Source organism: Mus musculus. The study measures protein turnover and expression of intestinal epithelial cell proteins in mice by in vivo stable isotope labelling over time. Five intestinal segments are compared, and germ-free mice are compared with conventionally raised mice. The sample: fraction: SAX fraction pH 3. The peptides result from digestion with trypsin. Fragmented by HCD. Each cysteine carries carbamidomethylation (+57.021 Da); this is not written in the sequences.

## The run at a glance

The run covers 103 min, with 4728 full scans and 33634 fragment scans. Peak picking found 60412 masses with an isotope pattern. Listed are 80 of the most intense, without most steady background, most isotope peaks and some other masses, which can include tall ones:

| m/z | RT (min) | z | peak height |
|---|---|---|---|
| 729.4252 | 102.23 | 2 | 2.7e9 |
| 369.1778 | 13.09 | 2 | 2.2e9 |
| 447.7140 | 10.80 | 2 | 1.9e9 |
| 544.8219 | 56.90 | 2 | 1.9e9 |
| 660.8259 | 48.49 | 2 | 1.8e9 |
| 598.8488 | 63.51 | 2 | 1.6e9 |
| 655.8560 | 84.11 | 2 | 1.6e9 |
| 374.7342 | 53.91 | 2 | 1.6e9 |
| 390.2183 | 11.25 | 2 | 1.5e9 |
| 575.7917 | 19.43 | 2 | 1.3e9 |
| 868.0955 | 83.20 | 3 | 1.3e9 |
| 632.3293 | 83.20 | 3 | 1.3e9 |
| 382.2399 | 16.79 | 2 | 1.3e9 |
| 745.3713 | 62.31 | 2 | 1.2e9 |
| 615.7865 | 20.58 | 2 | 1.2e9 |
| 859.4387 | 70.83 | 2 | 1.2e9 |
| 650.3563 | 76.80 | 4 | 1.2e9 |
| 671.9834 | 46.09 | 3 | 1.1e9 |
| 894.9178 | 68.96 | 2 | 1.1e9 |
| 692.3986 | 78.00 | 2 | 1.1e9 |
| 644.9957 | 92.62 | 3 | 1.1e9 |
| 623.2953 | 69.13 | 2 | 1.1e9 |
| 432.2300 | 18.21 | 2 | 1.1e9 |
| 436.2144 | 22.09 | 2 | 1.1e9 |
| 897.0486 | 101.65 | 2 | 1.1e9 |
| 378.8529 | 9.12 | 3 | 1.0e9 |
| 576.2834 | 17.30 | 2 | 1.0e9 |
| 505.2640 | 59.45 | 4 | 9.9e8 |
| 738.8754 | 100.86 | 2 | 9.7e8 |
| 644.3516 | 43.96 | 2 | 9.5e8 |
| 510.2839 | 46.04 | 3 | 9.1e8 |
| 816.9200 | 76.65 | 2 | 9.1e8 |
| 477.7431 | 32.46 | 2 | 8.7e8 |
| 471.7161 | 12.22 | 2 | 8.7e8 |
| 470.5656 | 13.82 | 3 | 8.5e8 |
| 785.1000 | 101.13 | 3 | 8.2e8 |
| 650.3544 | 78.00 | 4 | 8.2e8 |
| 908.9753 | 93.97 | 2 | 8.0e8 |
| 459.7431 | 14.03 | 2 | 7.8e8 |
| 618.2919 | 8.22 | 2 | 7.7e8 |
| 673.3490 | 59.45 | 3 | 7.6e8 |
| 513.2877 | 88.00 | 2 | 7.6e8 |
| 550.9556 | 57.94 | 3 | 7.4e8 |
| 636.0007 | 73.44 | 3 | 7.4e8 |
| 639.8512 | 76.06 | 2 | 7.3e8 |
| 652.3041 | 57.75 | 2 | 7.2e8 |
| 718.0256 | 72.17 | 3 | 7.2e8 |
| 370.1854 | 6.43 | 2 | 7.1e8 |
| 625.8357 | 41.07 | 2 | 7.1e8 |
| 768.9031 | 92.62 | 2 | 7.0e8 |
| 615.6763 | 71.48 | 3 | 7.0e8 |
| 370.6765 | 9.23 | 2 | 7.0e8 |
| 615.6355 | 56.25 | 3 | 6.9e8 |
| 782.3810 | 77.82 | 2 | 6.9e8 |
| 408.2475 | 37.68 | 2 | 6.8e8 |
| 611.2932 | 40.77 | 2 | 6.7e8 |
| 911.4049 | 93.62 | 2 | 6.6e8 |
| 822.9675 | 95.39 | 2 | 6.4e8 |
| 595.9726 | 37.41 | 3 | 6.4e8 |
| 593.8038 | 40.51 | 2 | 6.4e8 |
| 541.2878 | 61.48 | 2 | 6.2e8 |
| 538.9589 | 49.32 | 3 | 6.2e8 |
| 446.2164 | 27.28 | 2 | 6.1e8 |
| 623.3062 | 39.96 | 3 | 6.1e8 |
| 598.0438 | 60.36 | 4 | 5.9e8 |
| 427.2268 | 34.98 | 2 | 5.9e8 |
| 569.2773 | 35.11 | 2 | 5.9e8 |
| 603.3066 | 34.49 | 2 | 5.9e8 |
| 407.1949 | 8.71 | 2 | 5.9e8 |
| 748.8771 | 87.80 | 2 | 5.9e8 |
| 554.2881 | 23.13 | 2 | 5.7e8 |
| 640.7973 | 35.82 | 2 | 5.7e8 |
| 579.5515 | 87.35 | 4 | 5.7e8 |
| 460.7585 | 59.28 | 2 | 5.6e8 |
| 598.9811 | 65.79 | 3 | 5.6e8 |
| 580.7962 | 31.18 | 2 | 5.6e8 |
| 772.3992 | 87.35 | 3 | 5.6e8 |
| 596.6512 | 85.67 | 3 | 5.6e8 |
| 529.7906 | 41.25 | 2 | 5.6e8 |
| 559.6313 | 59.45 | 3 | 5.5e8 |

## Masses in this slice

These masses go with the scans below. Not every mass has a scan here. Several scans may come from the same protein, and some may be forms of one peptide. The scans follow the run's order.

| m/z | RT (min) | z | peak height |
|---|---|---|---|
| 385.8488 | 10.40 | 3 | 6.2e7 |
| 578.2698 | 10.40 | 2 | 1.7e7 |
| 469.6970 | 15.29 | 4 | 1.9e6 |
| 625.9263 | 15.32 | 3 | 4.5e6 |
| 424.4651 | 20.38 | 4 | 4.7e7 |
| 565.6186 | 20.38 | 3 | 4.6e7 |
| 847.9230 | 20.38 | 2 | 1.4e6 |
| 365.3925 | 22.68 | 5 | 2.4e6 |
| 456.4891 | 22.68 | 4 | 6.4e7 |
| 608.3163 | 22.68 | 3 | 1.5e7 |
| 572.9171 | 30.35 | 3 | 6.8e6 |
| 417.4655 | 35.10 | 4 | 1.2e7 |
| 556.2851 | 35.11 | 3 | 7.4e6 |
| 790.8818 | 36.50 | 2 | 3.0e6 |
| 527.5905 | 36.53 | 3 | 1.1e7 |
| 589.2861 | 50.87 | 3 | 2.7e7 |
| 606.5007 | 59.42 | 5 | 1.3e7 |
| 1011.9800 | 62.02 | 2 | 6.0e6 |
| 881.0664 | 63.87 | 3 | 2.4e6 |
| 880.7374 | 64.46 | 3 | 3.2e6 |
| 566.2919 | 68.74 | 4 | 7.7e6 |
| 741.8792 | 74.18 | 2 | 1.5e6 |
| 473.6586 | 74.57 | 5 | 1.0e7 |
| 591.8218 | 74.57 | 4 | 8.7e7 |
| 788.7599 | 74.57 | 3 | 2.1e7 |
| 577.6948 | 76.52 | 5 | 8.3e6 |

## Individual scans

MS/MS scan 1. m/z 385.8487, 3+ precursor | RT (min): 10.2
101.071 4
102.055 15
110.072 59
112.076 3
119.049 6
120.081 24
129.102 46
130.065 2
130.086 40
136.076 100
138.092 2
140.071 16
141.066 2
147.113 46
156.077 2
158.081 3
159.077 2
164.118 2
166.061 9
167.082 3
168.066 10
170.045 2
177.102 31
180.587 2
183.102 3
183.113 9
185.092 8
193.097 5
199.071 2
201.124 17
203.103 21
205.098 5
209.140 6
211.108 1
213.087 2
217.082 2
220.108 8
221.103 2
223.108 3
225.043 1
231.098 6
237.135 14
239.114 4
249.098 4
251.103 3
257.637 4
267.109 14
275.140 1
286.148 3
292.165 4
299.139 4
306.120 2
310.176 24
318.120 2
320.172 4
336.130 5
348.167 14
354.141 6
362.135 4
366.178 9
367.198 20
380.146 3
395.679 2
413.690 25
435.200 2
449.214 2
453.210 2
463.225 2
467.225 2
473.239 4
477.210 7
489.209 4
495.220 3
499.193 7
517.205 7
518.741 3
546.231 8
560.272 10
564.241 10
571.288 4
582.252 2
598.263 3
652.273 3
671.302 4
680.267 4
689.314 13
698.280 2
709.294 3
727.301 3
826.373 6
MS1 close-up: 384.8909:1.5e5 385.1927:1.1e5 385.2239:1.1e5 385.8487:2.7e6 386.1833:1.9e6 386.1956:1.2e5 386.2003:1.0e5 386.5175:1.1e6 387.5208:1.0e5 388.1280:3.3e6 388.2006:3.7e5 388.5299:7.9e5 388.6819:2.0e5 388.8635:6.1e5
Peak labels: 102.06 -> immonium E, 110.07 -> immonium H, 129.10 -> y1-18, 130.09 -> y1-17, 136.08 -> immonium Y, 147.11 -> y1, 199.07 -> int(ES-18), 203.10 -> a2, 209.14 -> int(VH-28), 213.09 -> b2-18, 217.08 -> int(ES), 223.11 -> int(SY-28), 231.10 -> b2, 237.14 -> int(VH), 239.11 -> int(HE-28), 249.10 -> int(HE-18), 251.10 -> int(SY), 267.11 -> int(HE), 292.17 -> y2-18, 310.18 -> y2, 336.13 -> int(HES-18), 348.17 -> int(EVH-18), 354.14 -> int(HES), 362.14 -> int(ESY-18), 366.18 -> int(EVH), 380.15 -> int(ESY), 413.69 -> y6^2+, 449.21 -> b4-18, 453.21 -> int(VHES), 463.23 -> y7^2+, 467.23 -> b4, 473.24 -> y3, 495.22 -> int(EVHE), 517.21 -> int(HESY), 518.74 -> y8-18^2+, 560.27 -> y4, 671.30 -> y5-18, 689.31 -> y5, 826.37 -> y6
ID: TEVHESYYK (99%)
Protein: Peroxisomal acyl-coenzyme A oxidase 1 (Acox1, Q9R0H0)

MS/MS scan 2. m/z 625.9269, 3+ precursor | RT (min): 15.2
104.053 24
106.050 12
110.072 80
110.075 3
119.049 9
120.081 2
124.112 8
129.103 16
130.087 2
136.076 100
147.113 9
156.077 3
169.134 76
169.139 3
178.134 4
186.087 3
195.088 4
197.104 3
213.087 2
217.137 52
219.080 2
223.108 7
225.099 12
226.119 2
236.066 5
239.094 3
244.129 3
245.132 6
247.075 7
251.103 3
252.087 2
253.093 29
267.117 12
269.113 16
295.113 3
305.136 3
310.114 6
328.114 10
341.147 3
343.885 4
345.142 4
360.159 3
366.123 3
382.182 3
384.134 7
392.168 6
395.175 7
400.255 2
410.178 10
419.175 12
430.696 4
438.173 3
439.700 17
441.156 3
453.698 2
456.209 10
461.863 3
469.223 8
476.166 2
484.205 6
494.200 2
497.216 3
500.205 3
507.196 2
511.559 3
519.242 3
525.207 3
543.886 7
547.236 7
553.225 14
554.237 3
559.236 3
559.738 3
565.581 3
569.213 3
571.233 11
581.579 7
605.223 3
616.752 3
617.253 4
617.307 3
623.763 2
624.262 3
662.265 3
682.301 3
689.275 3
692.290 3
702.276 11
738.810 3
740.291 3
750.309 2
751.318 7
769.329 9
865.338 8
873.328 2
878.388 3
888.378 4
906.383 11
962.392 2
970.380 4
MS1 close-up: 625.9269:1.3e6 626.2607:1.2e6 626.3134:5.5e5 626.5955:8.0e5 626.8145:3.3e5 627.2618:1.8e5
Peak labels: 104.05 -> immonium M, 106.05 -> y1, 110.07 -> immonium H, 136.08 -> immonium Y, 186.09 -> int(GQ), 195.09 -> int(HG), 197.10 -> int(SH-28), 213.09 -> int(PD), 217.14 -> a2, 219.08 -> int(MD-28), 225.10 -> int(SH), 244.13 -> int(DK), 245.13 -> b2, 247.08 -> int(MD), 251.10 -> y2-18, 253.09 -> int(DH), 267.12 -> int(MY-28), 269.11 -> y2, 295.11 -> int(MY), 310.11 -> int(DHG), 328.11 -> int(PDD), 360.16 -> b3, 384.13 -> int(MDH), 410.18 -> int(HGQS), 438.17 -> int(DHGQ), 441.16 -> int(MDHG), 453.70 -> b8^2+, 456.21 -> int(PDDK), 469.22 -> a4, 497.22 -> b4, 554.24 -> b5, 559.74 -> b10^2+, 571.23 -> int(PDDKD), 617.25 -> b11^2+, 682.30 -> b6, 702.28 -> int(PDDKDM), 738.81 -> b13^2+, 740.29 -> y6-18, 751.32 -> b7-18, 769.33 -> b7, 873.33 -> y7, 878.39 -> a8, 888.38 -> b8-18, 906.38 -> b8, 970.38 -> y8
ID: LMDHGQSHPDDKDMYS (99%)
Protein: MICOS complex subunit Mic27 (Apool, Q78IK4)

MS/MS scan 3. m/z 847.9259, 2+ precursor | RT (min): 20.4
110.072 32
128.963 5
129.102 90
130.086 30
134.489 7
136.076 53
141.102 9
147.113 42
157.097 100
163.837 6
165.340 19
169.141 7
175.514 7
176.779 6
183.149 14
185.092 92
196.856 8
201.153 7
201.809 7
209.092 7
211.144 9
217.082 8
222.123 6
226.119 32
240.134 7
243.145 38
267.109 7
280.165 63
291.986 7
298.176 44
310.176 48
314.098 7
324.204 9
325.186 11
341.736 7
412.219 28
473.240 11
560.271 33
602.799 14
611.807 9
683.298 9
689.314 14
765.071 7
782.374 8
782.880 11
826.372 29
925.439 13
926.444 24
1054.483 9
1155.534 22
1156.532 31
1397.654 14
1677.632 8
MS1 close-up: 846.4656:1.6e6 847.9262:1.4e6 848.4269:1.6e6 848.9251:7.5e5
Relative to scan 1, this peptide measures about 539.31 Da heavier. The peaks in common include scan 1's y1, y2, y3, y4, y5 and y6.
Peak labels: 110.07 -> immonium H, 129.10 -> y1-18, 130.09 -> y1-17, 136.08 -> immonium Y, 147.11 -> y1, 157.10 -> a2, 183.15 -> int(PL-28), 185.09 -> b2, 211.14 -> int(PL), 217.08 -> int(ES), 243.15 -> int(NK), 267.11 -> int(HE), 280.17 -> b3-18, 298.18 -> b3, 310.18 -> y2, 325.19 -> int(PLN), 412.22 -> b4, 473.24 -> y3, 560.27 -> y4, 602.80 -> b11-18^2+, 611.81 -> b11^2+, 689.31 -> y5, 826.37 -> y6, 925.44 -> y7, 1054.48 -> y8, 1155.53 -> y9
ID: SPLNKTEVHESYYK (99%)
Protein: Peroxisomal acyl-coenzyme A oxidase 1 (Acox1, Q9R0H0)

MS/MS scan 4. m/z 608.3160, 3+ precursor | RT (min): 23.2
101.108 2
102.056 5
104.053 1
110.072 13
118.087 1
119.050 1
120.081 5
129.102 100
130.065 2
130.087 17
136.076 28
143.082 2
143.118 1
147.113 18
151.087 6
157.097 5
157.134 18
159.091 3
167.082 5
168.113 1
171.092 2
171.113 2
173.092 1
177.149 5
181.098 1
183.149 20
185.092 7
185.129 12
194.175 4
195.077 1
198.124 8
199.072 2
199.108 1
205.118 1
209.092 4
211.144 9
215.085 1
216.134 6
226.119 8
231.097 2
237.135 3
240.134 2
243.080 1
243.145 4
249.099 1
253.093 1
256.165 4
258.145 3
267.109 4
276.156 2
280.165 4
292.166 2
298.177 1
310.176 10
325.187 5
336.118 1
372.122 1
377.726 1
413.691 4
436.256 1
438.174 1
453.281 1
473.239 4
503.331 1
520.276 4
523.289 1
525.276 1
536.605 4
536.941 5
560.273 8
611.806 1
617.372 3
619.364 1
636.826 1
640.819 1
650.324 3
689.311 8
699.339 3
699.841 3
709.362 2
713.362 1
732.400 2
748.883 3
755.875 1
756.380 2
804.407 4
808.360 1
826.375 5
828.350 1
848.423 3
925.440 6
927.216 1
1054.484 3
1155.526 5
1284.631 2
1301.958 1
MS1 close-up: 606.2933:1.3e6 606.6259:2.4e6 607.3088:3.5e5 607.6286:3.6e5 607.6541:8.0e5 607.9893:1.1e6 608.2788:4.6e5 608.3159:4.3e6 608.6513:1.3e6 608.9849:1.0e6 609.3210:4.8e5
Compared with scan 3, the neutral mass is about 128.09 Da heavier. Recurring here: that scan's y2, y3, y4, y5, y6, y7, y8 and y9.
Peak labels: 101.11 -> a1, 102.06 -> immonium E, 110.07 -> immonium H, 129.10 -> y1-18, 130.09 -> y1-17, 136.08 -> immonium Y, 147.11 -> y1, 157.10 -> b3^2+, 198.12 -> b2-18, 199.11 -> b2-17, 216.13 -> b2, 280.17 -> int(SPL-18), 292.17 -> y2-18, 298.18 -> int(SPL), 310.18 -> y2, 325.19 -> int(PLN), 413.69 -> y6^2+, 453.28 -> int(PLNK), 473.24 -> y3, 523.29 -> b5-17, 536.61 -> y13^3+, 536.94 -> y13^3+ iso1, 560.27 -> y4, 689.31 -> y5, 699.34 -> y11^2+, 699.84 -> y11^2+ iso1, 755.88 -> y12^2+, 756.38 -> y12^2+ iso1, 804.41 -> y13^2+, 808.36 -> y6-18, 826.38 -> y6, 925.44 -> y7, 1054.48 -> y8, 1155.53 -> y9
ID: KSPLNKTEVHESYYK (99%)
Protein: Peroxisomal acyl-coenzyme A oxidase 1 (Acox1, Q9R0H0)

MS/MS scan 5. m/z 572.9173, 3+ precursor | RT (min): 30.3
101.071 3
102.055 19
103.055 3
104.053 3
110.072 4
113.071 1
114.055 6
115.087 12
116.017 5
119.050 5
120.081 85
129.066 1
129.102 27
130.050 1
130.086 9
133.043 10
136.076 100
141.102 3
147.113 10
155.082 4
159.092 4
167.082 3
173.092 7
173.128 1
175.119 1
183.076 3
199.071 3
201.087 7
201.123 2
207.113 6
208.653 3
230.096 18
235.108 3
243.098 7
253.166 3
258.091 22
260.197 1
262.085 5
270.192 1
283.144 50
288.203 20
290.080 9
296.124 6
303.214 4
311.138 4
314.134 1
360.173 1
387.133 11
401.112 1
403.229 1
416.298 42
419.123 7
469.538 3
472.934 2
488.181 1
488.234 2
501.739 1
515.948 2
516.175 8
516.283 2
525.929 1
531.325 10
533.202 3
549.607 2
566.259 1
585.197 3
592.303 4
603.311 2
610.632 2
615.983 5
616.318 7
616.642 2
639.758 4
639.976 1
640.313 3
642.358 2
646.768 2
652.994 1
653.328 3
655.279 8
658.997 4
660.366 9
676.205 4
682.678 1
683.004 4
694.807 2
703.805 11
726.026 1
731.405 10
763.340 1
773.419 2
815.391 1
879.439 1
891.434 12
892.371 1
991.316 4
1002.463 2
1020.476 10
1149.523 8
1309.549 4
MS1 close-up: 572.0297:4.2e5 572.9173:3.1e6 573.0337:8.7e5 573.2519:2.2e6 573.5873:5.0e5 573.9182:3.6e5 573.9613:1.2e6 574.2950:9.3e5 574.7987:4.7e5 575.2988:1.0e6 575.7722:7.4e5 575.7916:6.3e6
Peak labels: 102.06 -> immonium E, 120.08 -> immonium F, 129.10 -> y1-18, 130.09 -> y1-17, 133.04 -> immonium C(cam), 136.08 -> immonium Y, 147.11 -> y1, 173.09 -> int(AE-28), 183.08 -> int(AE-18), 201.09 -> int(AE), 208.65 -> y3^2+, 230.10 -> int(PC-28), 258.09 -> int(PC), 262.09 -> int(CE-28), 270.19 -> int(IR), 283.14 -> a2, 290.08 -> int(CE), 303.21 -> y2, 311.14 -> b2, 387.13 -> int(PCE), 401.11 -> int(CEE-18), 416.30 -> y3, 419.12 -> int(CEE), 469.54 -> y11^3+, 501.74 -> y8-18^2+, 516.18 -> int(PCEE), 531.33 -> y4, 566.26 -> y9-18^2+, 642.36 -> y5-18, 646.77 -> y10-17^2+, 655.28 -> y10^2+, 660.37 -> y5, 676.21 -> int(PCEEC), 703.81 -> y11^2+, 731.41 -> y6, 891.43 -> y7, 1002.46 -> y8-18, 1020.48 -> y8, 1149.52 -> y9, 1309.55 -> y10
ID: FYPCEECAEDIRK (99%)
Protein: FAD-linked sulfhydryl oxidase ALR (Gfer, P56213)

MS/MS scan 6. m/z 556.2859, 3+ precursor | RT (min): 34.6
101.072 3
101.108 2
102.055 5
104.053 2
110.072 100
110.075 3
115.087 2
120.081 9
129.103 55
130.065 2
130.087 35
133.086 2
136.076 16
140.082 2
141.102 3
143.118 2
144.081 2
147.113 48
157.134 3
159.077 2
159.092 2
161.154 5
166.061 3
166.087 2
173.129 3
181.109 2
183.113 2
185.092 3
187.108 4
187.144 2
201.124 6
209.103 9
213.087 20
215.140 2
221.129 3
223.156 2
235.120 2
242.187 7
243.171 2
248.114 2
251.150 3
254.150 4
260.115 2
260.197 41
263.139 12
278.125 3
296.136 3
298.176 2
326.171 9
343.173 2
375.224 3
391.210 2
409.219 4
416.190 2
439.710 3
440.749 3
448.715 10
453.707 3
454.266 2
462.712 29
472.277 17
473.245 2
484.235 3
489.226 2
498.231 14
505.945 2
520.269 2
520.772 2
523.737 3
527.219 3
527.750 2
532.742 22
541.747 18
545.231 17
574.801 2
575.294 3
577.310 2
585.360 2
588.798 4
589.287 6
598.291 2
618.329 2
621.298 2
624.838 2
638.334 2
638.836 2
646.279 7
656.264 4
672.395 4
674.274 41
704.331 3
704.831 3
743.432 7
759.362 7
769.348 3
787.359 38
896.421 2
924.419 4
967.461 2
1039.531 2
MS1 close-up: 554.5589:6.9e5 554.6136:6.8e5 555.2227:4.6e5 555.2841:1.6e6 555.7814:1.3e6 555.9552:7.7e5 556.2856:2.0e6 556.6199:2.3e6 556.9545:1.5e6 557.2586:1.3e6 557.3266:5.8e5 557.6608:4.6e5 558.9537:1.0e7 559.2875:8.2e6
Peak labels: 101.11 -> immonium K, 102.06 -> a1, 110.07 -> immonium H, 129.10 -> y1-18, 130.09 -> y1-17, 147.11 -> y1, 159.08 -> a2, 173.13 -> int(SL-28), 181.11 -> int(HA-28), 183.11 -> int(SL-18), 185.09 -> int(PD-28), 201.12 -> int(SL), 209.10 -> int(HA), 213.09 -> int(PD), 223.16 -> int(IH-28), 242.19 -> y2-18, 243.17 -> y2-17, 251.15 -> int(IH), 260.20 -> y2, 278.13 -> int(HAS-18), 296.14 -> int(HAS), 298.18 -> int(SLP), 326.17 -> int(LPD), 343.17 -> b3, 375.22 -> y3, 409.22 -> int(IHAS), 416.19 -> int(GRSD), 440.75 -> y8^2+, 453.71 -> b8-18^2+, 454.27 -> y4-18, 462.71 -> b8^2+, 472.28 -> y4, 489.23 -> b9-18^2+, 498.23 -> b9^2+, 527.22 -> b5-18, 532.74 -> b10-18^2+, 541.75 -> b10^2+, 545.23 -> b5, 585.36 -> y5, 589.29 -> b11-18^2+, 598.29 -> b11^2+, 646.28 -> a6, 656.26 -> b6-18, 672.40 -> y6, 674.27 -> b6, 704.33 -> b13^2+, 704.83 -> b13^2+ iso1, 743.43 -> y7, 759.36 -> a7, 769.35 -> b7-18, 787.36 -> b7, 896.42 -> a8, 924.42 -> b8
ID: EGRSDEIHASLPDLK (99%)
Protein: MICOS complex subunit Mic27 (Apool, Q78IK4)

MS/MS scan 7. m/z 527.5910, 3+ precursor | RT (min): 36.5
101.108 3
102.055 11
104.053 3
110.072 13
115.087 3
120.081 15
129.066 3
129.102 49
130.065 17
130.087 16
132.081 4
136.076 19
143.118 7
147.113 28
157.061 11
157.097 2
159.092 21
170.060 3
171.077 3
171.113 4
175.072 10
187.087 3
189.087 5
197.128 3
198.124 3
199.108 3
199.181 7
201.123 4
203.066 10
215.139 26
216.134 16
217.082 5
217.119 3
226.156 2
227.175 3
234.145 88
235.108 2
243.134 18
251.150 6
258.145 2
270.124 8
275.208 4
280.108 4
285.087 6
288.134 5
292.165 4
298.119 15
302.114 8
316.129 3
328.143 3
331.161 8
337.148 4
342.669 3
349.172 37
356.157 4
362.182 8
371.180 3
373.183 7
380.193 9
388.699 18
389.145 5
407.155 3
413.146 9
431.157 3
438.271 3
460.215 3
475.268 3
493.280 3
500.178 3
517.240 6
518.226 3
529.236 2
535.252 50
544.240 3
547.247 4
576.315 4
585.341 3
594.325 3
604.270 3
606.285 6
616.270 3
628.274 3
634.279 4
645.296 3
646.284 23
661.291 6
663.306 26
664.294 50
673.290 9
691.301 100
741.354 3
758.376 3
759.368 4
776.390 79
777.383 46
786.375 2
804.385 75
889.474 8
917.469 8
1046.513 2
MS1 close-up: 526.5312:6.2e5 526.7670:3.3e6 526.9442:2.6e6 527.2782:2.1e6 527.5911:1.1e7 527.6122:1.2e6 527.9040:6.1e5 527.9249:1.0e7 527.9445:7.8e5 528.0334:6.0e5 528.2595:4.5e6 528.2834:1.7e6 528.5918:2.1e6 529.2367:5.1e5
Peak labels: 101.11 -> immonium K, 102.06 -> immonium E, 129.10 -> y1-18, 130.09 -> y1-17, 143.12 -> int(GL-28), 147.11 -> y1, 157.06 -> int(SS-18), 159.09 -> immonium W, 171.11 -> int(GL), 175.07 -> int(SS), 189.09 -> a2, 199.18 -> int(LL-28), 203.07 -> int(DS), 216.13 -> y2-18, 217.08 -> b2, 217.12 -> y2-17, 227.18 -> int(LL), 234.15 -> y2, 258.15 -> int(SGL), 288.13 -> int(EW-28), 298.12 -> int(EW-18), 302.11 -> int(WD), 316.13 -> int(EW), 331.16 -> y3-18, 337.15 -> b7-18^2+, 349.17 -> y3, 356.16 -> b3-17, 373.18 -> b3, 389.15 -> int(WDS), 413.15 -> int(EWD-18), 431.16 -> int(EWD), 460.22 -> b4, 517.24 -> y4-18, 518.23 -> y4-17, 529.24 -> b5-18, 535.25 -> y4, 544.24 -> int(LEWD), 547.25 -> b5, 606.29 -> a6, 616.27 -> b6-18, 634.28 -> b6, 646.28 -> y5-18, 663.31 -> a7, 664.29 -> y5, 673.29 -> b7-18, 691.30 -> b7, 759.37 -> y6-18, 776.39 -> a8, 777.38 -> y6, 786.38 -> b8-18, 804.39 -> b8, 889.47 -> a9, 917.47 -> b9, 1046.51 -> b10
ID: SERSSSGLLEWDSK (99%)
Protein: Heterogeneous nuclear ribonucleoprotein L (Hnrnpl, Q8R081)
Likely co-fragmented peptide: EIHLTPSTDFYKK (3+, m/z 526.94): 243.13 -> b2, 275.21 -> y2, 380.19 -> b3, 438.27 -> y3, 493.28 -> b4, 585.34 -> y4, 594.33 -> b5

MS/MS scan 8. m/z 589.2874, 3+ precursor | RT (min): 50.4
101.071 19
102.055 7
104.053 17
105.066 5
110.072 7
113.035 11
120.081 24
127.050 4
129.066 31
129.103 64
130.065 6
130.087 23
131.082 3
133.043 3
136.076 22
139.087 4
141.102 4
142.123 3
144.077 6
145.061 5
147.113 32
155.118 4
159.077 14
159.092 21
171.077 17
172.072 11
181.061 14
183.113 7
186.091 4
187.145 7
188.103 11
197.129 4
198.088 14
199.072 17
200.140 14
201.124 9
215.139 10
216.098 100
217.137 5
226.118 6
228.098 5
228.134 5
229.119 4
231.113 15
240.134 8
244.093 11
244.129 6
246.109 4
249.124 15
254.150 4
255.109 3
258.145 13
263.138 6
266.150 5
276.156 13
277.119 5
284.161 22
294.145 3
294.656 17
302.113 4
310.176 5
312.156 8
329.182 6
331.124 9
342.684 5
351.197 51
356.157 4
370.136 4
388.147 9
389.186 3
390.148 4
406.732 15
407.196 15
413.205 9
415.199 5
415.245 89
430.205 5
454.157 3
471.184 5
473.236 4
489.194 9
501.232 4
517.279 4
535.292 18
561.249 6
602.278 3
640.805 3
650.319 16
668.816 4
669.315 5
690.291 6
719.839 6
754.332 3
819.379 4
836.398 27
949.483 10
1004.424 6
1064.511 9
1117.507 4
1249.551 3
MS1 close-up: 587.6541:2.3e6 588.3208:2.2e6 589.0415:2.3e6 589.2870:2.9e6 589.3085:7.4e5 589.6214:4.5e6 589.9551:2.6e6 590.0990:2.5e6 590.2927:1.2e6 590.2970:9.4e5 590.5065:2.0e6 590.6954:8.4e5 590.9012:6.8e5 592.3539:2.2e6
Peak labels: 101.07 -> immonium Q, 102.06 -> immonium E, 104.05 -> immonium M, 129.10 -> y1-18, 130.09 -> y1-17, 147.11 -> y1, 159.09 -> immonium W, 188.10 -> a2, 198.09 -> b2-18, 199.07 -> b2-17, 216.10 -> b2, 228.10 -> int(TGS-18), 246.11 -> int(TGS), 258.15 -> y2-18, 276.16 -> y2, 312.16 -> b3-17, 329.18 -> b3, 331.12 -> int(SQD), 388.15 -> int(GSQD), 389.19 -> y3-18, 407.20 -> y3, 413.21 -> b4-17, 415.20 -> int(DIW), 517.28 -> y4-18, 535.29 -> y4, 561.25 -> int(WDKM), 650.32 -> y5, 668.82 -> y11^2+, 669.32 -> y11^2+ iso1, 819.38 -> y6-17, 836.40 -> y6, 949.48 -> y7, 1064.51 -> y8
ID: TNITGSQDIWDKMEK (99%)
Protein: Estradiol 17-beta-dehydrogenase 2 (Hsd17b2, P51658)

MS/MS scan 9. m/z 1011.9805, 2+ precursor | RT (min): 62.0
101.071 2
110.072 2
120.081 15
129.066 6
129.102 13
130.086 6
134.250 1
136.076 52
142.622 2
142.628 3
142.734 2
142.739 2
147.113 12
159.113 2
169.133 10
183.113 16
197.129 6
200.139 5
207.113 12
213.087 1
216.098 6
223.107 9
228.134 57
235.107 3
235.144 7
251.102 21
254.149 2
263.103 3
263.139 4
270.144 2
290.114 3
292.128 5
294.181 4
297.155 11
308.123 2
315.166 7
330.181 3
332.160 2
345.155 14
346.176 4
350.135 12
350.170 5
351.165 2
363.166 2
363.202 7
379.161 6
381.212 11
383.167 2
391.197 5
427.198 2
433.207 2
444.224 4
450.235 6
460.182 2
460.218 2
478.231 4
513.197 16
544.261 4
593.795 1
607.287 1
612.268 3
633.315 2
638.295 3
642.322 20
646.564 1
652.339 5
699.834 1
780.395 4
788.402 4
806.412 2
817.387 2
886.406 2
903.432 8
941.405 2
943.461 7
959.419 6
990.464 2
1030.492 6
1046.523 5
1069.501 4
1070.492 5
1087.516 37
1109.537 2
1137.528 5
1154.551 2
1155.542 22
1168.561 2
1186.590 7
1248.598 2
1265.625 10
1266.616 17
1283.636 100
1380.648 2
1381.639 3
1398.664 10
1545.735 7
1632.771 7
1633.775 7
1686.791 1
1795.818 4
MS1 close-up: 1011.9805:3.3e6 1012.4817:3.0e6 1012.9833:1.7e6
Peak labels: 101.07 -> a2, 120.08 -> immonium F, 129.07 -> b2, 129.10 -> y1-18, 130.09 -> y1-17, 136.08 -> immonium Y, 147.11 -> y1, 169.13 -> int(PV-28), 197.13 -> int(PV), 200.14 -> a3, 207.11 -> int(SF-28), 213.09 -> int(DP), 223.11 -> int(YS-28), 228.13 -> b3, 235.11 -> int(SF), 235.14 -> int(VY-28), 251.10 -> int(YS), 254.15 -> int(PVG), 263.10 -> int(FD), 263.14 -> int(VY), 290.11 -> int(GSY-18), 292.13 -> int(YQ), 294.18 -> y2, 308.12 -> int(GSY), 332.16 -> int(VYS-18), 350.14 -> int(SFD), 350.17 -> int(VYS), 363.20 -> y3-18, 379.16 -> int(SYQ), 381.21 -> y3, 391.20 -> b4, 450.24 -> a5, 460.22 -> b5-18, 478.23 -> b5, 513.20 -> int(YSFD), 544.26 -> y9^2+, 593.80 -> y10^2+, 607.29 -> b6-18, 633.32 -> y11-18^2+, 642.32 -> y11^2+, 652.34 -> y5, 699.83 -> y12^2+, 780.40 -> y6, 943.46 -> y7, 1030.49 -> y8, 1069.50 -> y9-18, 1070.49 -> y9-17, 1087.52 -> y9, 1186.59 -> y10, 1265.63 -> y11-18, 1266.62 -> y11-17, 1283.64 -> y11, 1380.65 -> y12-18, 1381.64 -> y12-17, 1398.66 -> y12, 1545.74 -> y13, 1632.77 -> y14, 1633.78 -> y14 iso1, 1795.82 -> y15
ID: GAVYSFDPVGSYQRDSFK (99%)
Protein: Proteasome subunit beta type-1 (Psmb1, O09061)

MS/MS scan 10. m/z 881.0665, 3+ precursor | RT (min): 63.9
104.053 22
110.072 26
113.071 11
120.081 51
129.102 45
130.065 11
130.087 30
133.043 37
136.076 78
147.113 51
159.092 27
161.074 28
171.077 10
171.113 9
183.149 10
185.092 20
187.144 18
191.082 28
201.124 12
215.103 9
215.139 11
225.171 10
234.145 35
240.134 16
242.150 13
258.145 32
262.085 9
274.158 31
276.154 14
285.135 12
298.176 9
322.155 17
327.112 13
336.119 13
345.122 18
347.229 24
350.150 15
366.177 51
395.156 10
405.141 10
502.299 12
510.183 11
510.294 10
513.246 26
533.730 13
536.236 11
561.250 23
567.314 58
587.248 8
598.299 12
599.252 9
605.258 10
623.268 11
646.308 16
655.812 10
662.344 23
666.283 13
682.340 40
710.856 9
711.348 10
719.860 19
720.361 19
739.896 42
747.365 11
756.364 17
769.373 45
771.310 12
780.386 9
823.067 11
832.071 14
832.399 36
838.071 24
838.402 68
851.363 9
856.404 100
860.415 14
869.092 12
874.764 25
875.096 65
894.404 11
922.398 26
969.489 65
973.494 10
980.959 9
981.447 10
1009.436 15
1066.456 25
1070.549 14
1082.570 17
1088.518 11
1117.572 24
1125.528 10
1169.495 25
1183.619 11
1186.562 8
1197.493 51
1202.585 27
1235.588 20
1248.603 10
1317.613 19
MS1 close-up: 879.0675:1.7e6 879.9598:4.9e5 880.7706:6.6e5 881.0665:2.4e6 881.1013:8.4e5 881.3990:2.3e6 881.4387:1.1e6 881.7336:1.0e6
Peak labels: 104.05 -> immonium M, 129.10 -> y1-18, 130.09 -> y1-17, 133.04 -> immonium C(cam), 136.08 -> immonium Y, 147.11 -> y1, 159.09 -> immonium W, 187.14 -> int(TL-28), 201.12 -> int(IS), 215.14 -> int(TL), 234.15 -> y2, 262.09 -> int(CT), 322.16 -> a2, 336.12 -> int(N[+0.9840]GY), 347.23 -> y3, 350.15 -> b2, 510.18 -> b3, 510.29 -> y4, 533.73 -> b9^2+, 567.31 -> y5, 599.25 -> b10^2+, 666.28 -> b4, 682.34 -> y6, 769.37 -> y7, 771.31 -> b13-18^2+, 838.40 -> y8-18, 851.36 -> b6, 856.40 -> y8, 894.40 -> a7, 922.40 -> b7, 969.49 -> y9, 1009.44 -> b8, 1066.46 -> b9, 1082.57 -> y10, 1169.50 -> a10, 1183.62 -> y11, 1197.49 -> b10
ID: YWCRQGASGMCTTLISSN[+0.9840]GYLSK (99%)
Protein: Polymeric immunoglobulin receptor (Pigr, O70570)

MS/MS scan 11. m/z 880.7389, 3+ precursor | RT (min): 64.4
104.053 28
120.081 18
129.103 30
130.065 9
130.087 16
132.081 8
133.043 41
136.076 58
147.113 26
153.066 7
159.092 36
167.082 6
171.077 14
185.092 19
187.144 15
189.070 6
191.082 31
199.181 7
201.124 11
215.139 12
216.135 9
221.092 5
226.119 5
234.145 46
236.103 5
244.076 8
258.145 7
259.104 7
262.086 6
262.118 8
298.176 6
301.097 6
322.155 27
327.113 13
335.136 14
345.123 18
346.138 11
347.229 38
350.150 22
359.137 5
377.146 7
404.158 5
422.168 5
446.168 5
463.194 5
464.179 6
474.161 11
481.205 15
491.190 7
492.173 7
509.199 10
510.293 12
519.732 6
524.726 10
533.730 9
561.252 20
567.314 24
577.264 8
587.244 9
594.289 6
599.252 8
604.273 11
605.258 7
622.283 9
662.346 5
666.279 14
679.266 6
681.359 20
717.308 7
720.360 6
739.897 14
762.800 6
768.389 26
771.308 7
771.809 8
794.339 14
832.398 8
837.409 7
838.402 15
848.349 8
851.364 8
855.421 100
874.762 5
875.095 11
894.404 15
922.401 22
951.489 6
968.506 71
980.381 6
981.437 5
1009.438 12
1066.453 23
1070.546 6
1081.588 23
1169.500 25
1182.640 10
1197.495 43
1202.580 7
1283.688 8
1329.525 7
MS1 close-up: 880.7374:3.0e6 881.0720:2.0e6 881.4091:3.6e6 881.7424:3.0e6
Compared with scan 10, this peptide measures about 0.98 Da lighter. Recurring here: that scan's b9^2+, b10, b10^2+, y1, y2, y3, y4 and y5. Moved by the same mass: that scan's y6 to 681.36, y7 to 768.39, y8 to 855.42, y9 to 968.51, y10 to 1081.59.
Peak labels: 104.05 -> immonium M, 129.10 -> y1-18, 130.09 -> y1-17, 133.04 -> immonium C(cam), 136.08 -> immonium Y, 147.11 -> y1, 159.09 -> immonium W, 187.14 -> int(TL-28), 189.07 -> int(GM), 201.12 -> int(IS), 215.14 -> int(TL), 216.14 -> y2-18, 221.09 -> int(GY), 234.15 -> y2, 244.08 -> int(CT-18), 259.10 -> int(SNG), 262.09 -> int(CT), 322.16 -> a2, 335.14 -> int(NGY), 346.14 -> int(SSNG), 347.23 -> y3, 350.15 -> b2, 422.17 -> int(SNGY), 492.17 -> b3-18, 510.29 -> y4, 524.73 -> b9-18^2+, 533.73 -> b9^2+, 567.31 -> y5, 599.25 -> b10^2+, 666.28 -> b4, 679.27 -> b11^2+, 681.36 -> y6, 768.39 -> y7, 771.31 -> b13-18^2+, 771.81 -> b13-18^2+ iso1, 794.34 -> b5, 837.41 -> y8-18, 838.40 -> y8-17, 851.36 -> b6, 855.42 -> y8, 894.40 -> a7, 922.40 -> b7, 968.51 -> y9, 981.44 -> a8, 1009.44 -> b8, 1066.45 -> b9, 1081.59 -> y10, 1169.50 -> a10, 1182.64 -> y11, 1197.50 -> b10, 1283.69 -> y12
ID: YWCRQGASGMCTTLISSNGYLSK (99%)
Protein: Polymeric immunoglobulin receptor (Pigr, O70570)

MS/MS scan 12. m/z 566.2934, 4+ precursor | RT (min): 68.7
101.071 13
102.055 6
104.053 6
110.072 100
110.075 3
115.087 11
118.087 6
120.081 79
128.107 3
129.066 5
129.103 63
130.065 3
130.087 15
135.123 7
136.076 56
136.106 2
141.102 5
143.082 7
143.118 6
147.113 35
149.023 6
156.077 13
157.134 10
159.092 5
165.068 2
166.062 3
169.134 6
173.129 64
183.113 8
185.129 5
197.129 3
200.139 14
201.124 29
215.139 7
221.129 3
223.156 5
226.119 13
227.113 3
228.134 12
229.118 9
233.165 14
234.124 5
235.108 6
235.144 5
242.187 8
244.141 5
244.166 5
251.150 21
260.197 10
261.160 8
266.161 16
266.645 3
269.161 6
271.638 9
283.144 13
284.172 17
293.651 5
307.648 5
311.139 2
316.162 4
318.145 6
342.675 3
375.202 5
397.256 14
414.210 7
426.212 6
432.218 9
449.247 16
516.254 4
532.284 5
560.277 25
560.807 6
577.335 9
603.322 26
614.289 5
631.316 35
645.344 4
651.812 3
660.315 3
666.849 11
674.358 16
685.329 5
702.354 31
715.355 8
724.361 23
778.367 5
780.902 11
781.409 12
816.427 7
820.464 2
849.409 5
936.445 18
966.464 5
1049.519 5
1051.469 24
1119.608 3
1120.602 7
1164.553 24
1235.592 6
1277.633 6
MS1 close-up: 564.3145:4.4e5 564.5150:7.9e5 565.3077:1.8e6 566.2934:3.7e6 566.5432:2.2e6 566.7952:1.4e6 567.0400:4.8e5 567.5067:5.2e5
Peak labels: 101.07 -> immonium Q, 102.06 -> immonium E, 110.07 -> immonium H, 129.10 -> y1-18, 130.09 -> y1-17, 136.08 -> immonium Y, 147.11 -> y1, 227.11 -> b2-17, 244.14 -> b2, 266.16 -> y2-18, 271.64 -> b5-18^2+, 284.17 -> y2, 307.65 -> b6-17^2+, 316.16 -> b6^2+, 342.68 -> b7-18^2+, 397.26 -> y3, 414.21 -> b4-18, 432.22 -> b4, 532.28 -> a5, 560.28 -> b5, 603.32 -> a6, 614.29 -> b6-17, 631.32 -> b6, 666.85 -> y11^2+, 674.36 -> a7, 685.33 -> b7-17, 702.35 -> b7, 715.36 -> y12-18^2+, 724.36 -> y12^2+, 780.90 -> y13^2+, 781.41 -> y13^2+ iso1, 816.43 -> y14^2+, 1049.52 -> b19-18^2+
ID: SRSTQAALDSAYRELTDLHK (99%)
Protein: TATA element modulatory factor (Tmf1, B9EKI3)

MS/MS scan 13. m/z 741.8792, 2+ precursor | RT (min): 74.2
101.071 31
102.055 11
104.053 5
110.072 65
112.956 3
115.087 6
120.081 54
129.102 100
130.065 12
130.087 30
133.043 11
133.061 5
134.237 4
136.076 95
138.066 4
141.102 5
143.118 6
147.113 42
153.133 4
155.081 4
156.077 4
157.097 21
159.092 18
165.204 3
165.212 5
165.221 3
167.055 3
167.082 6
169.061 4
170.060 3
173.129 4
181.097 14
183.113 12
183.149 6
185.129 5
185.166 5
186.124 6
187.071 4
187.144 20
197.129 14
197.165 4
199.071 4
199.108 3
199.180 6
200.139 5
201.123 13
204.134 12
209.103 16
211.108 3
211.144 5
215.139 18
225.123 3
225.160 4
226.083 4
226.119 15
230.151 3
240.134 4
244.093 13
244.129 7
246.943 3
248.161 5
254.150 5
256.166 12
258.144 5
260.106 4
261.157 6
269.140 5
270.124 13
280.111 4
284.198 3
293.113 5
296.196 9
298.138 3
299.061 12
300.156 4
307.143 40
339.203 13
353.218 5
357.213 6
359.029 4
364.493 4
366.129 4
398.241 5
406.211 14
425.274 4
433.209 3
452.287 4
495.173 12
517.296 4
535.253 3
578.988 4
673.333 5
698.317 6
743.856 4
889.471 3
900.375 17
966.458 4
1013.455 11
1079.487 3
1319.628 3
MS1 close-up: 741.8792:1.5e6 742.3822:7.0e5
Peak labels: 102.06 -> immonium E, 129.10 -> a2, 130.09 -> y1-17, 133.04 -> immonium C(cam), 136.08 -> immonium Y, 147.11 -> y1, 157.10 -> b2, 256.17 -> b3, 307.14 -> y2, 339.20 -> b4-18, 357.21 -> b4, 366.13 -> int(SDY), 406.21 -> y3, 452.29 -> b5-18, 495.17 -> int(SDYE), 535.25 -> y4, 698.32 -> y5, 900.38 -> y7, 1013.46 -> y8
ID: GVVTLLSDYEVCK (99%)
Protein: mRNA turnover protein 4 homolog (Mrto4, Q9D0I8)

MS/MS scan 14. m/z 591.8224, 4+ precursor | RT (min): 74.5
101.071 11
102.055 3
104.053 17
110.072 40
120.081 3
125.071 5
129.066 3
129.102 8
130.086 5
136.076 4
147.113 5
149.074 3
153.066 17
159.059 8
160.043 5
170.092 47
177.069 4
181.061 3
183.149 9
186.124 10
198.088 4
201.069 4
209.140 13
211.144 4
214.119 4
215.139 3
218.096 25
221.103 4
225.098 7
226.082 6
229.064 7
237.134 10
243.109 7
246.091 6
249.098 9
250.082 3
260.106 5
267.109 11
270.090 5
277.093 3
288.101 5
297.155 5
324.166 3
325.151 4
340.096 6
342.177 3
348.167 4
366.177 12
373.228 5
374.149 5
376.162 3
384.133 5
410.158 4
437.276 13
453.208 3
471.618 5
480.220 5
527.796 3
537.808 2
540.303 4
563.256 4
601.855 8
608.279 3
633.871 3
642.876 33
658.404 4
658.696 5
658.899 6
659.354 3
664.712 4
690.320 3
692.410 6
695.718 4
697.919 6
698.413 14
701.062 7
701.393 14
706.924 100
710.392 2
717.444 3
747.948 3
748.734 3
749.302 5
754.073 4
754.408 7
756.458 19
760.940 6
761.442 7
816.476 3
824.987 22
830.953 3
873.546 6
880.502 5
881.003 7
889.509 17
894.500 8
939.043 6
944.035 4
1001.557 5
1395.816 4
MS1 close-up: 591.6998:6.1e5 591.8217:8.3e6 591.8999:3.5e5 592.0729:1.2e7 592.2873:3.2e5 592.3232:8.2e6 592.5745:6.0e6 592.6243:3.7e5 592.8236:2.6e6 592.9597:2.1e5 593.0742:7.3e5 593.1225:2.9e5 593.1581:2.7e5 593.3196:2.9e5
Peak labels: 101.07 -> immonium Q, 102.06 -> immonium E, 104.05 -> immonium M, 110.07 -> immonium H, 129.10 -> y1-18, 130.09 -> y1-17, 147.11 -> y1, 183.15 -> int(PL-28), 186.12 -> int(NV-28), 209.14 -> int(HV-28), 211.14 -> int(PL), 214.12 -> int(NV), 215.14 -> int(LT), 218.10 -> a2, 229.06 -> b2-17, 237.13 -> int(HV), 243.11 -> int(QN), 246.09 -> b2, 249.10 -> int(EH-18), 260.11 -> int(MQ), 267.11 -> int(EH), 342.18 -> int(QNV), 348.17 -> int(VEH-18), 366.18 -> int(VEH), 374.15 -> b3, 437.28 -> y7^2+, 471.62 -> y12^3+, 480.22 -> int(NVEH), 540.30 -> int(PLTLD), 601.86 -> y10^2+, 697.92 -> y12-18^2+, 698.41 -> y12-17^2+, 706.92 -> y12^2+, 717.44 -> y6, 747.95 -> y13-17^2+, 756.46 -> y13^2+, 816.48 -> y14-17^2+, 824.99 -> y14^2+, 873.55 -> y7, 880.50 -> y15-18^2+, 881.00 -> y15-17^2+, 889.51 -> y15^2+, 939.04 -> y16^2+, 1395.82 -> y12-17
ID: NMQNVEHVPLTLDRAMRLVK (99%)
Protein: Proteasome subunit beta type-1 (Psmb1, O09061)

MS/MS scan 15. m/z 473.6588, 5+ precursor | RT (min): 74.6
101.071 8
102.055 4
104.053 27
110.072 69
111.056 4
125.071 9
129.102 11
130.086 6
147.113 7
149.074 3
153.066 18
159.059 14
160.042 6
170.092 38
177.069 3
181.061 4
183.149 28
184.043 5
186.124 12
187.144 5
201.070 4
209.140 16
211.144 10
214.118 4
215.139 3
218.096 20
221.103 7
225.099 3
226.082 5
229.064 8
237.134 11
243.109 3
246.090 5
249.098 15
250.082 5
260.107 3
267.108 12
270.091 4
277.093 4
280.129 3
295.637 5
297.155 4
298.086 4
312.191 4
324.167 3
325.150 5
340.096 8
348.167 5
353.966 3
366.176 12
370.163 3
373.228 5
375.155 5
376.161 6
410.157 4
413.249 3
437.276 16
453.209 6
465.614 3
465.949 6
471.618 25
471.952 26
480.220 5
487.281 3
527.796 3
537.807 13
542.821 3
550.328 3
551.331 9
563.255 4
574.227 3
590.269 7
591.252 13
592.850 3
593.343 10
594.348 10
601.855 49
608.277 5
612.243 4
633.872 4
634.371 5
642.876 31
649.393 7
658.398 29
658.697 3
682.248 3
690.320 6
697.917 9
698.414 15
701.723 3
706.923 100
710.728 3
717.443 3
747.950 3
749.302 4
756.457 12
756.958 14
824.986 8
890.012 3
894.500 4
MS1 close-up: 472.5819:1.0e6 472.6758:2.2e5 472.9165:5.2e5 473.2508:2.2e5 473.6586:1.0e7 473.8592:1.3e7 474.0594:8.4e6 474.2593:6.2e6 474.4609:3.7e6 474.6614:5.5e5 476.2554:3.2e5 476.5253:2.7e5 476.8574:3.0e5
Same neutral mass as scan 14, in a different charge state and at about the same time. Recurring here: scan 14's y1, y6, y7^2+, y10^2+, y12^2+, y12^3+, y13^2+ and y14^2+.
Peak labels: 101.07 -> immonium Q, 102.06 -> immonium E, 104.05 -> immonium M, 110.07 -> immonium H, 129.10 -> y1-18, 130.09 -> y1-17, 147.11 -> y1, 183.15 -> int(PL-28), 186.12 -> int(NV-28), 187.14 -> int(LT-28), 209.14 -> int(HV-28), 211.14 -> int(PL), 214.12 -> int(NV), 215.14 -> int(LT), 218.10 -> a2, 229.06 -> b2-17, 237.13 -> int(HV), 243.11 -> int(QN), 246.09 -> b2, 249.10 -> int(EH-18), 260.11 -> int(MQ), 267.11 -> int(EH), 312.19 -> int(PLT), 348.17 -> int(VEH-18), 366.18 -> int(VEH), 437.28 -> y7^2+, 471.62 -> y12^3+, 471.95 -> y12^3+ iso1, 480.22 -> int(NVEH), 542.82 -> y9-17^2+, 550.33 -> y14^3+, 551.33 -> y9^2+, 592.85 -> y10-18^2+, 593.34 -> y15^3+, 601.86 -> y10^2+, 649.39 -> y11-18^2+, 658.40 -> y11^2+, 697.92 -> y12-18^2+, 698.41 -> y12-17^2+, 706.92 -> y12^2+, 717.44 -> y6, 747.95 -> y13-17^2+, 756.46 -> y13^2+, 756.96 -> y13^2+ iso1, 824.99 -> y14^2+
ID: NMQNVEHVPLTLDRAMRLVK (99%)
Protein: Proteasome subunit beta type-1 (Psmb1, O09061)

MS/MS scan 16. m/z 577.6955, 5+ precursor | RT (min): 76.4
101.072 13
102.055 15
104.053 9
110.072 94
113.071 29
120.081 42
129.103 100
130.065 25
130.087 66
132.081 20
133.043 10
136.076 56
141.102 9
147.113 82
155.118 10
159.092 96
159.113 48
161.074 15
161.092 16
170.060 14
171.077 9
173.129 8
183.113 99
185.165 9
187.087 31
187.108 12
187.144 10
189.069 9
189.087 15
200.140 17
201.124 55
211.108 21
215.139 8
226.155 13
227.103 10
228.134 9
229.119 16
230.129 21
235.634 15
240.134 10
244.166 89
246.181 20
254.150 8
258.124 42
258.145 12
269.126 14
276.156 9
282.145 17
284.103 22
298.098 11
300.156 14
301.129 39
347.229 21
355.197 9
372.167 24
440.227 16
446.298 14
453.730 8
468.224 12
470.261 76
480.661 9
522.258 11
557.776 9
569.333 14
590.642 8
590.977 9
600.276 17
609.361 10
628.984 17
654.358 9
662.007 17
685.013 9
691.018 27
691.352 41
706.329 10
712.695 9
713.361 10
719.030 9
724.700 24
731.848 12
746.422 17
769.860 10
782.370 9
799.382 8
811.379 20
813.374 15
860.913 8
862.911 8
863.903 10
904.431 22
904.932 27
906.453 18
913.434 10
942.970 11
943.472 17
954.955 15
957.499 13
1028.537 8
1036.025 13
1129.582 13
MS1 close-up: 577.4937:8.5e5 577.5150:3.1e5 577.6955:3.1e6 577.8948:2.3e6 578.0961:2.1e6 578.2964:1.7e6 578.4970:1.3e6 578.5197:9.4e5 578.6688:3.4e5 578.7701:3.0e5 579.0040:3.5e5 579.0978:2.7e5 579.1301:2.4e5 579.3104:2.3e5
Peak labels: 102.06 -> a1, 110.07 -> immonium H, 129.10 -> y1-18, 130.09 -> y1-17, 133.04 -> immonium C(cam), 136.08 -> immonium Y, 147.11 -> y1, 159.09 -> immonium W, 201.12 -> a2, 211.11 -> b2-18, 215.14 -> y4-17^2+, 229.12 -> b2, 246.18 -> y2, 282.15 -> b3-18, 300.16 -> b3, 347.23 -> y3, 372.17 -> int(AWN), 446.30 -> y4, 453.73 -> y7^2+, 468.22 -> b4-18, 522.26 -> y8^2+, 557.78 -> y9^2+, 590.64 -> y15^3+, 590.98 -> y15^3+ iso1, 600.28 -> b5, 609.36 -> y5, 628.98 -> y16^3+, 662.01 -> y17^3+, 691.02 -> y18^3+, 691.35 -> y18^3+ iso1, 713.36 -> b6, 724.70 -> y19^3+, 746.42 -> y6, 906.45 -> y7, 942.97 -> y16^2+, 943.47 -> y16^2+ iso1, 1036.03 -> y18^2+
ID: EVAWNLTSVDLVRASEAHCHYVTVK (99%)
Protein: Peroxisomal acyl-coenzyme A oxidase 1 (Acox1, Q9R0H0)

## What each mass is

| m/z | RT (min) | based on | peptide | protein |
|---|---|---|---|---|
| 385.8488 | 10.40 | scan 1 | TEVHESYYK | Acox1 |
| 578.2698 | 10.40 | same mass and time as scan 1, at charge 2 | TEVHESYYK | Acox1 |
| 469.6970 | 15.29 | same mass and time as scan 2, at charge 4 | LMDHGQSHPDDKDMYS | Apool |
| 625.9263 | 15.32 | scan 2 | LMDHGQSHPDDKDMYS | Apool |
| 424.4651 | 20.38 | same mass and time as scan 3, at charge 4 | SPLNKTEVHESYYK | Acox1 |
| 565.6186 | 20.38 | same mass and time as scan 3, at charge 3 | SPLNKTEVHESYYK | Acox1 |
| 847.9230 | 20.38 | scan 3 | SPLNKTEVHESYYK | Acox1 |
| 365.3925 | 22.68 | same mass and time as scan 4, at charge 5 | KSPLNKTEVHESYYK | Acox1 |
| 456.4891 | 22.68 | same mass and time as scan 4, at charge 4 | KSPLNKTEVHESYYK | Acox1 |
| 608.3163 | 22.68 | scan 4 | KSPLNKTEVHESYYK | Acox1 |
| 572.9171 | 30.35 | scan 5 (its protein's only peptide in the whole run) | FYPCEECAEDIRK | Gfer (rests on one peptide) |
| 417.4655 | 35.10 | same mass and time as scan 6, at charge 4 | EGRSDEIHASLPDLK | Apool |
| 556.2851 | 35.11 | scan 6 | EGRSDEIHASLPDLK | Apool |
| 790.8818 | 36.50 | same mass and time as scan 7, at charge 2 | SERSSSGLLEWDSK | Hnrnpl |
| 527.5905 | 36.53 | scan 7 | SERSSSGLLEWDSK | Hnrnpl |
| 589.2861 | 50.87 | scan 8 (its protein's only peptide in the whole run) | TNITGSQDIWDKMEK | Hsd17b2 (rests on one peptide) |
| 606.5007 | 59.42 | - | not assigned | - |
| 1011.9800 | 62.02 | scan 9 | GAVYSFDPVGSYQRDSFK | Psmb1 |
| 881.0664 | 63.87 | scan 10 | YWCRQGASGMCTTLISSN[+0.9840]GYLSK | Pigr |
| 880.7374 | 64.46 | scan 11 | YWCRQGASGMCTTLISSNGYLSK | Pigr |
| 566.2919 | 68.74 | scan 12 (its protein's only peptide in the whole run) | SRSTQAALDSAYRELTDLHK | Tmf1 (rests on one peptide) |
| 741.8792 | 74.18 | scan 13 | GVVTLLSDYEVCK | Mrto4 |
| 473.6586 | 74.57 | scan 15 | NMQNVEHVPLTLDRAMRLVK | Psmb1 |
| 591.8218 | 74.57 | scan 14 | NMQNVEHVPLTLDRAMRLVK | Psmb1 |
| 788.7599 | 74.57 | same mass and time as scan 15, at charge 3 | NMQNVEHVPLTLDRAMRLVK | Psmb1 |
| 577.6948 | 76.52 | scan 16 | EVAWNLTSVDLVRASEAHCHYVTVK | Acox1 |

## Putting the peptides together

- Scans 1, 3, 4 and 16: 4 peptides of Peroxisomal acyl-coenzyme A oxidase 1 (Acox1, Q9R0H0). These scans cover residues 513-537 and 638-652 of its 661 residues.
- Scans 2 and 6: 2 peptides of MICOS complex subunit Mic27 (Apool, Q78IK4). These scans cover residues 201-215 and 247-262 of its 265 residues.
- Scans 9, 14 and 15: 2 peptides of Proteasome subunit beta type-1 (Psmb1, O09061). These scans cover residues 146-163 and 184-203 of its 240 residues.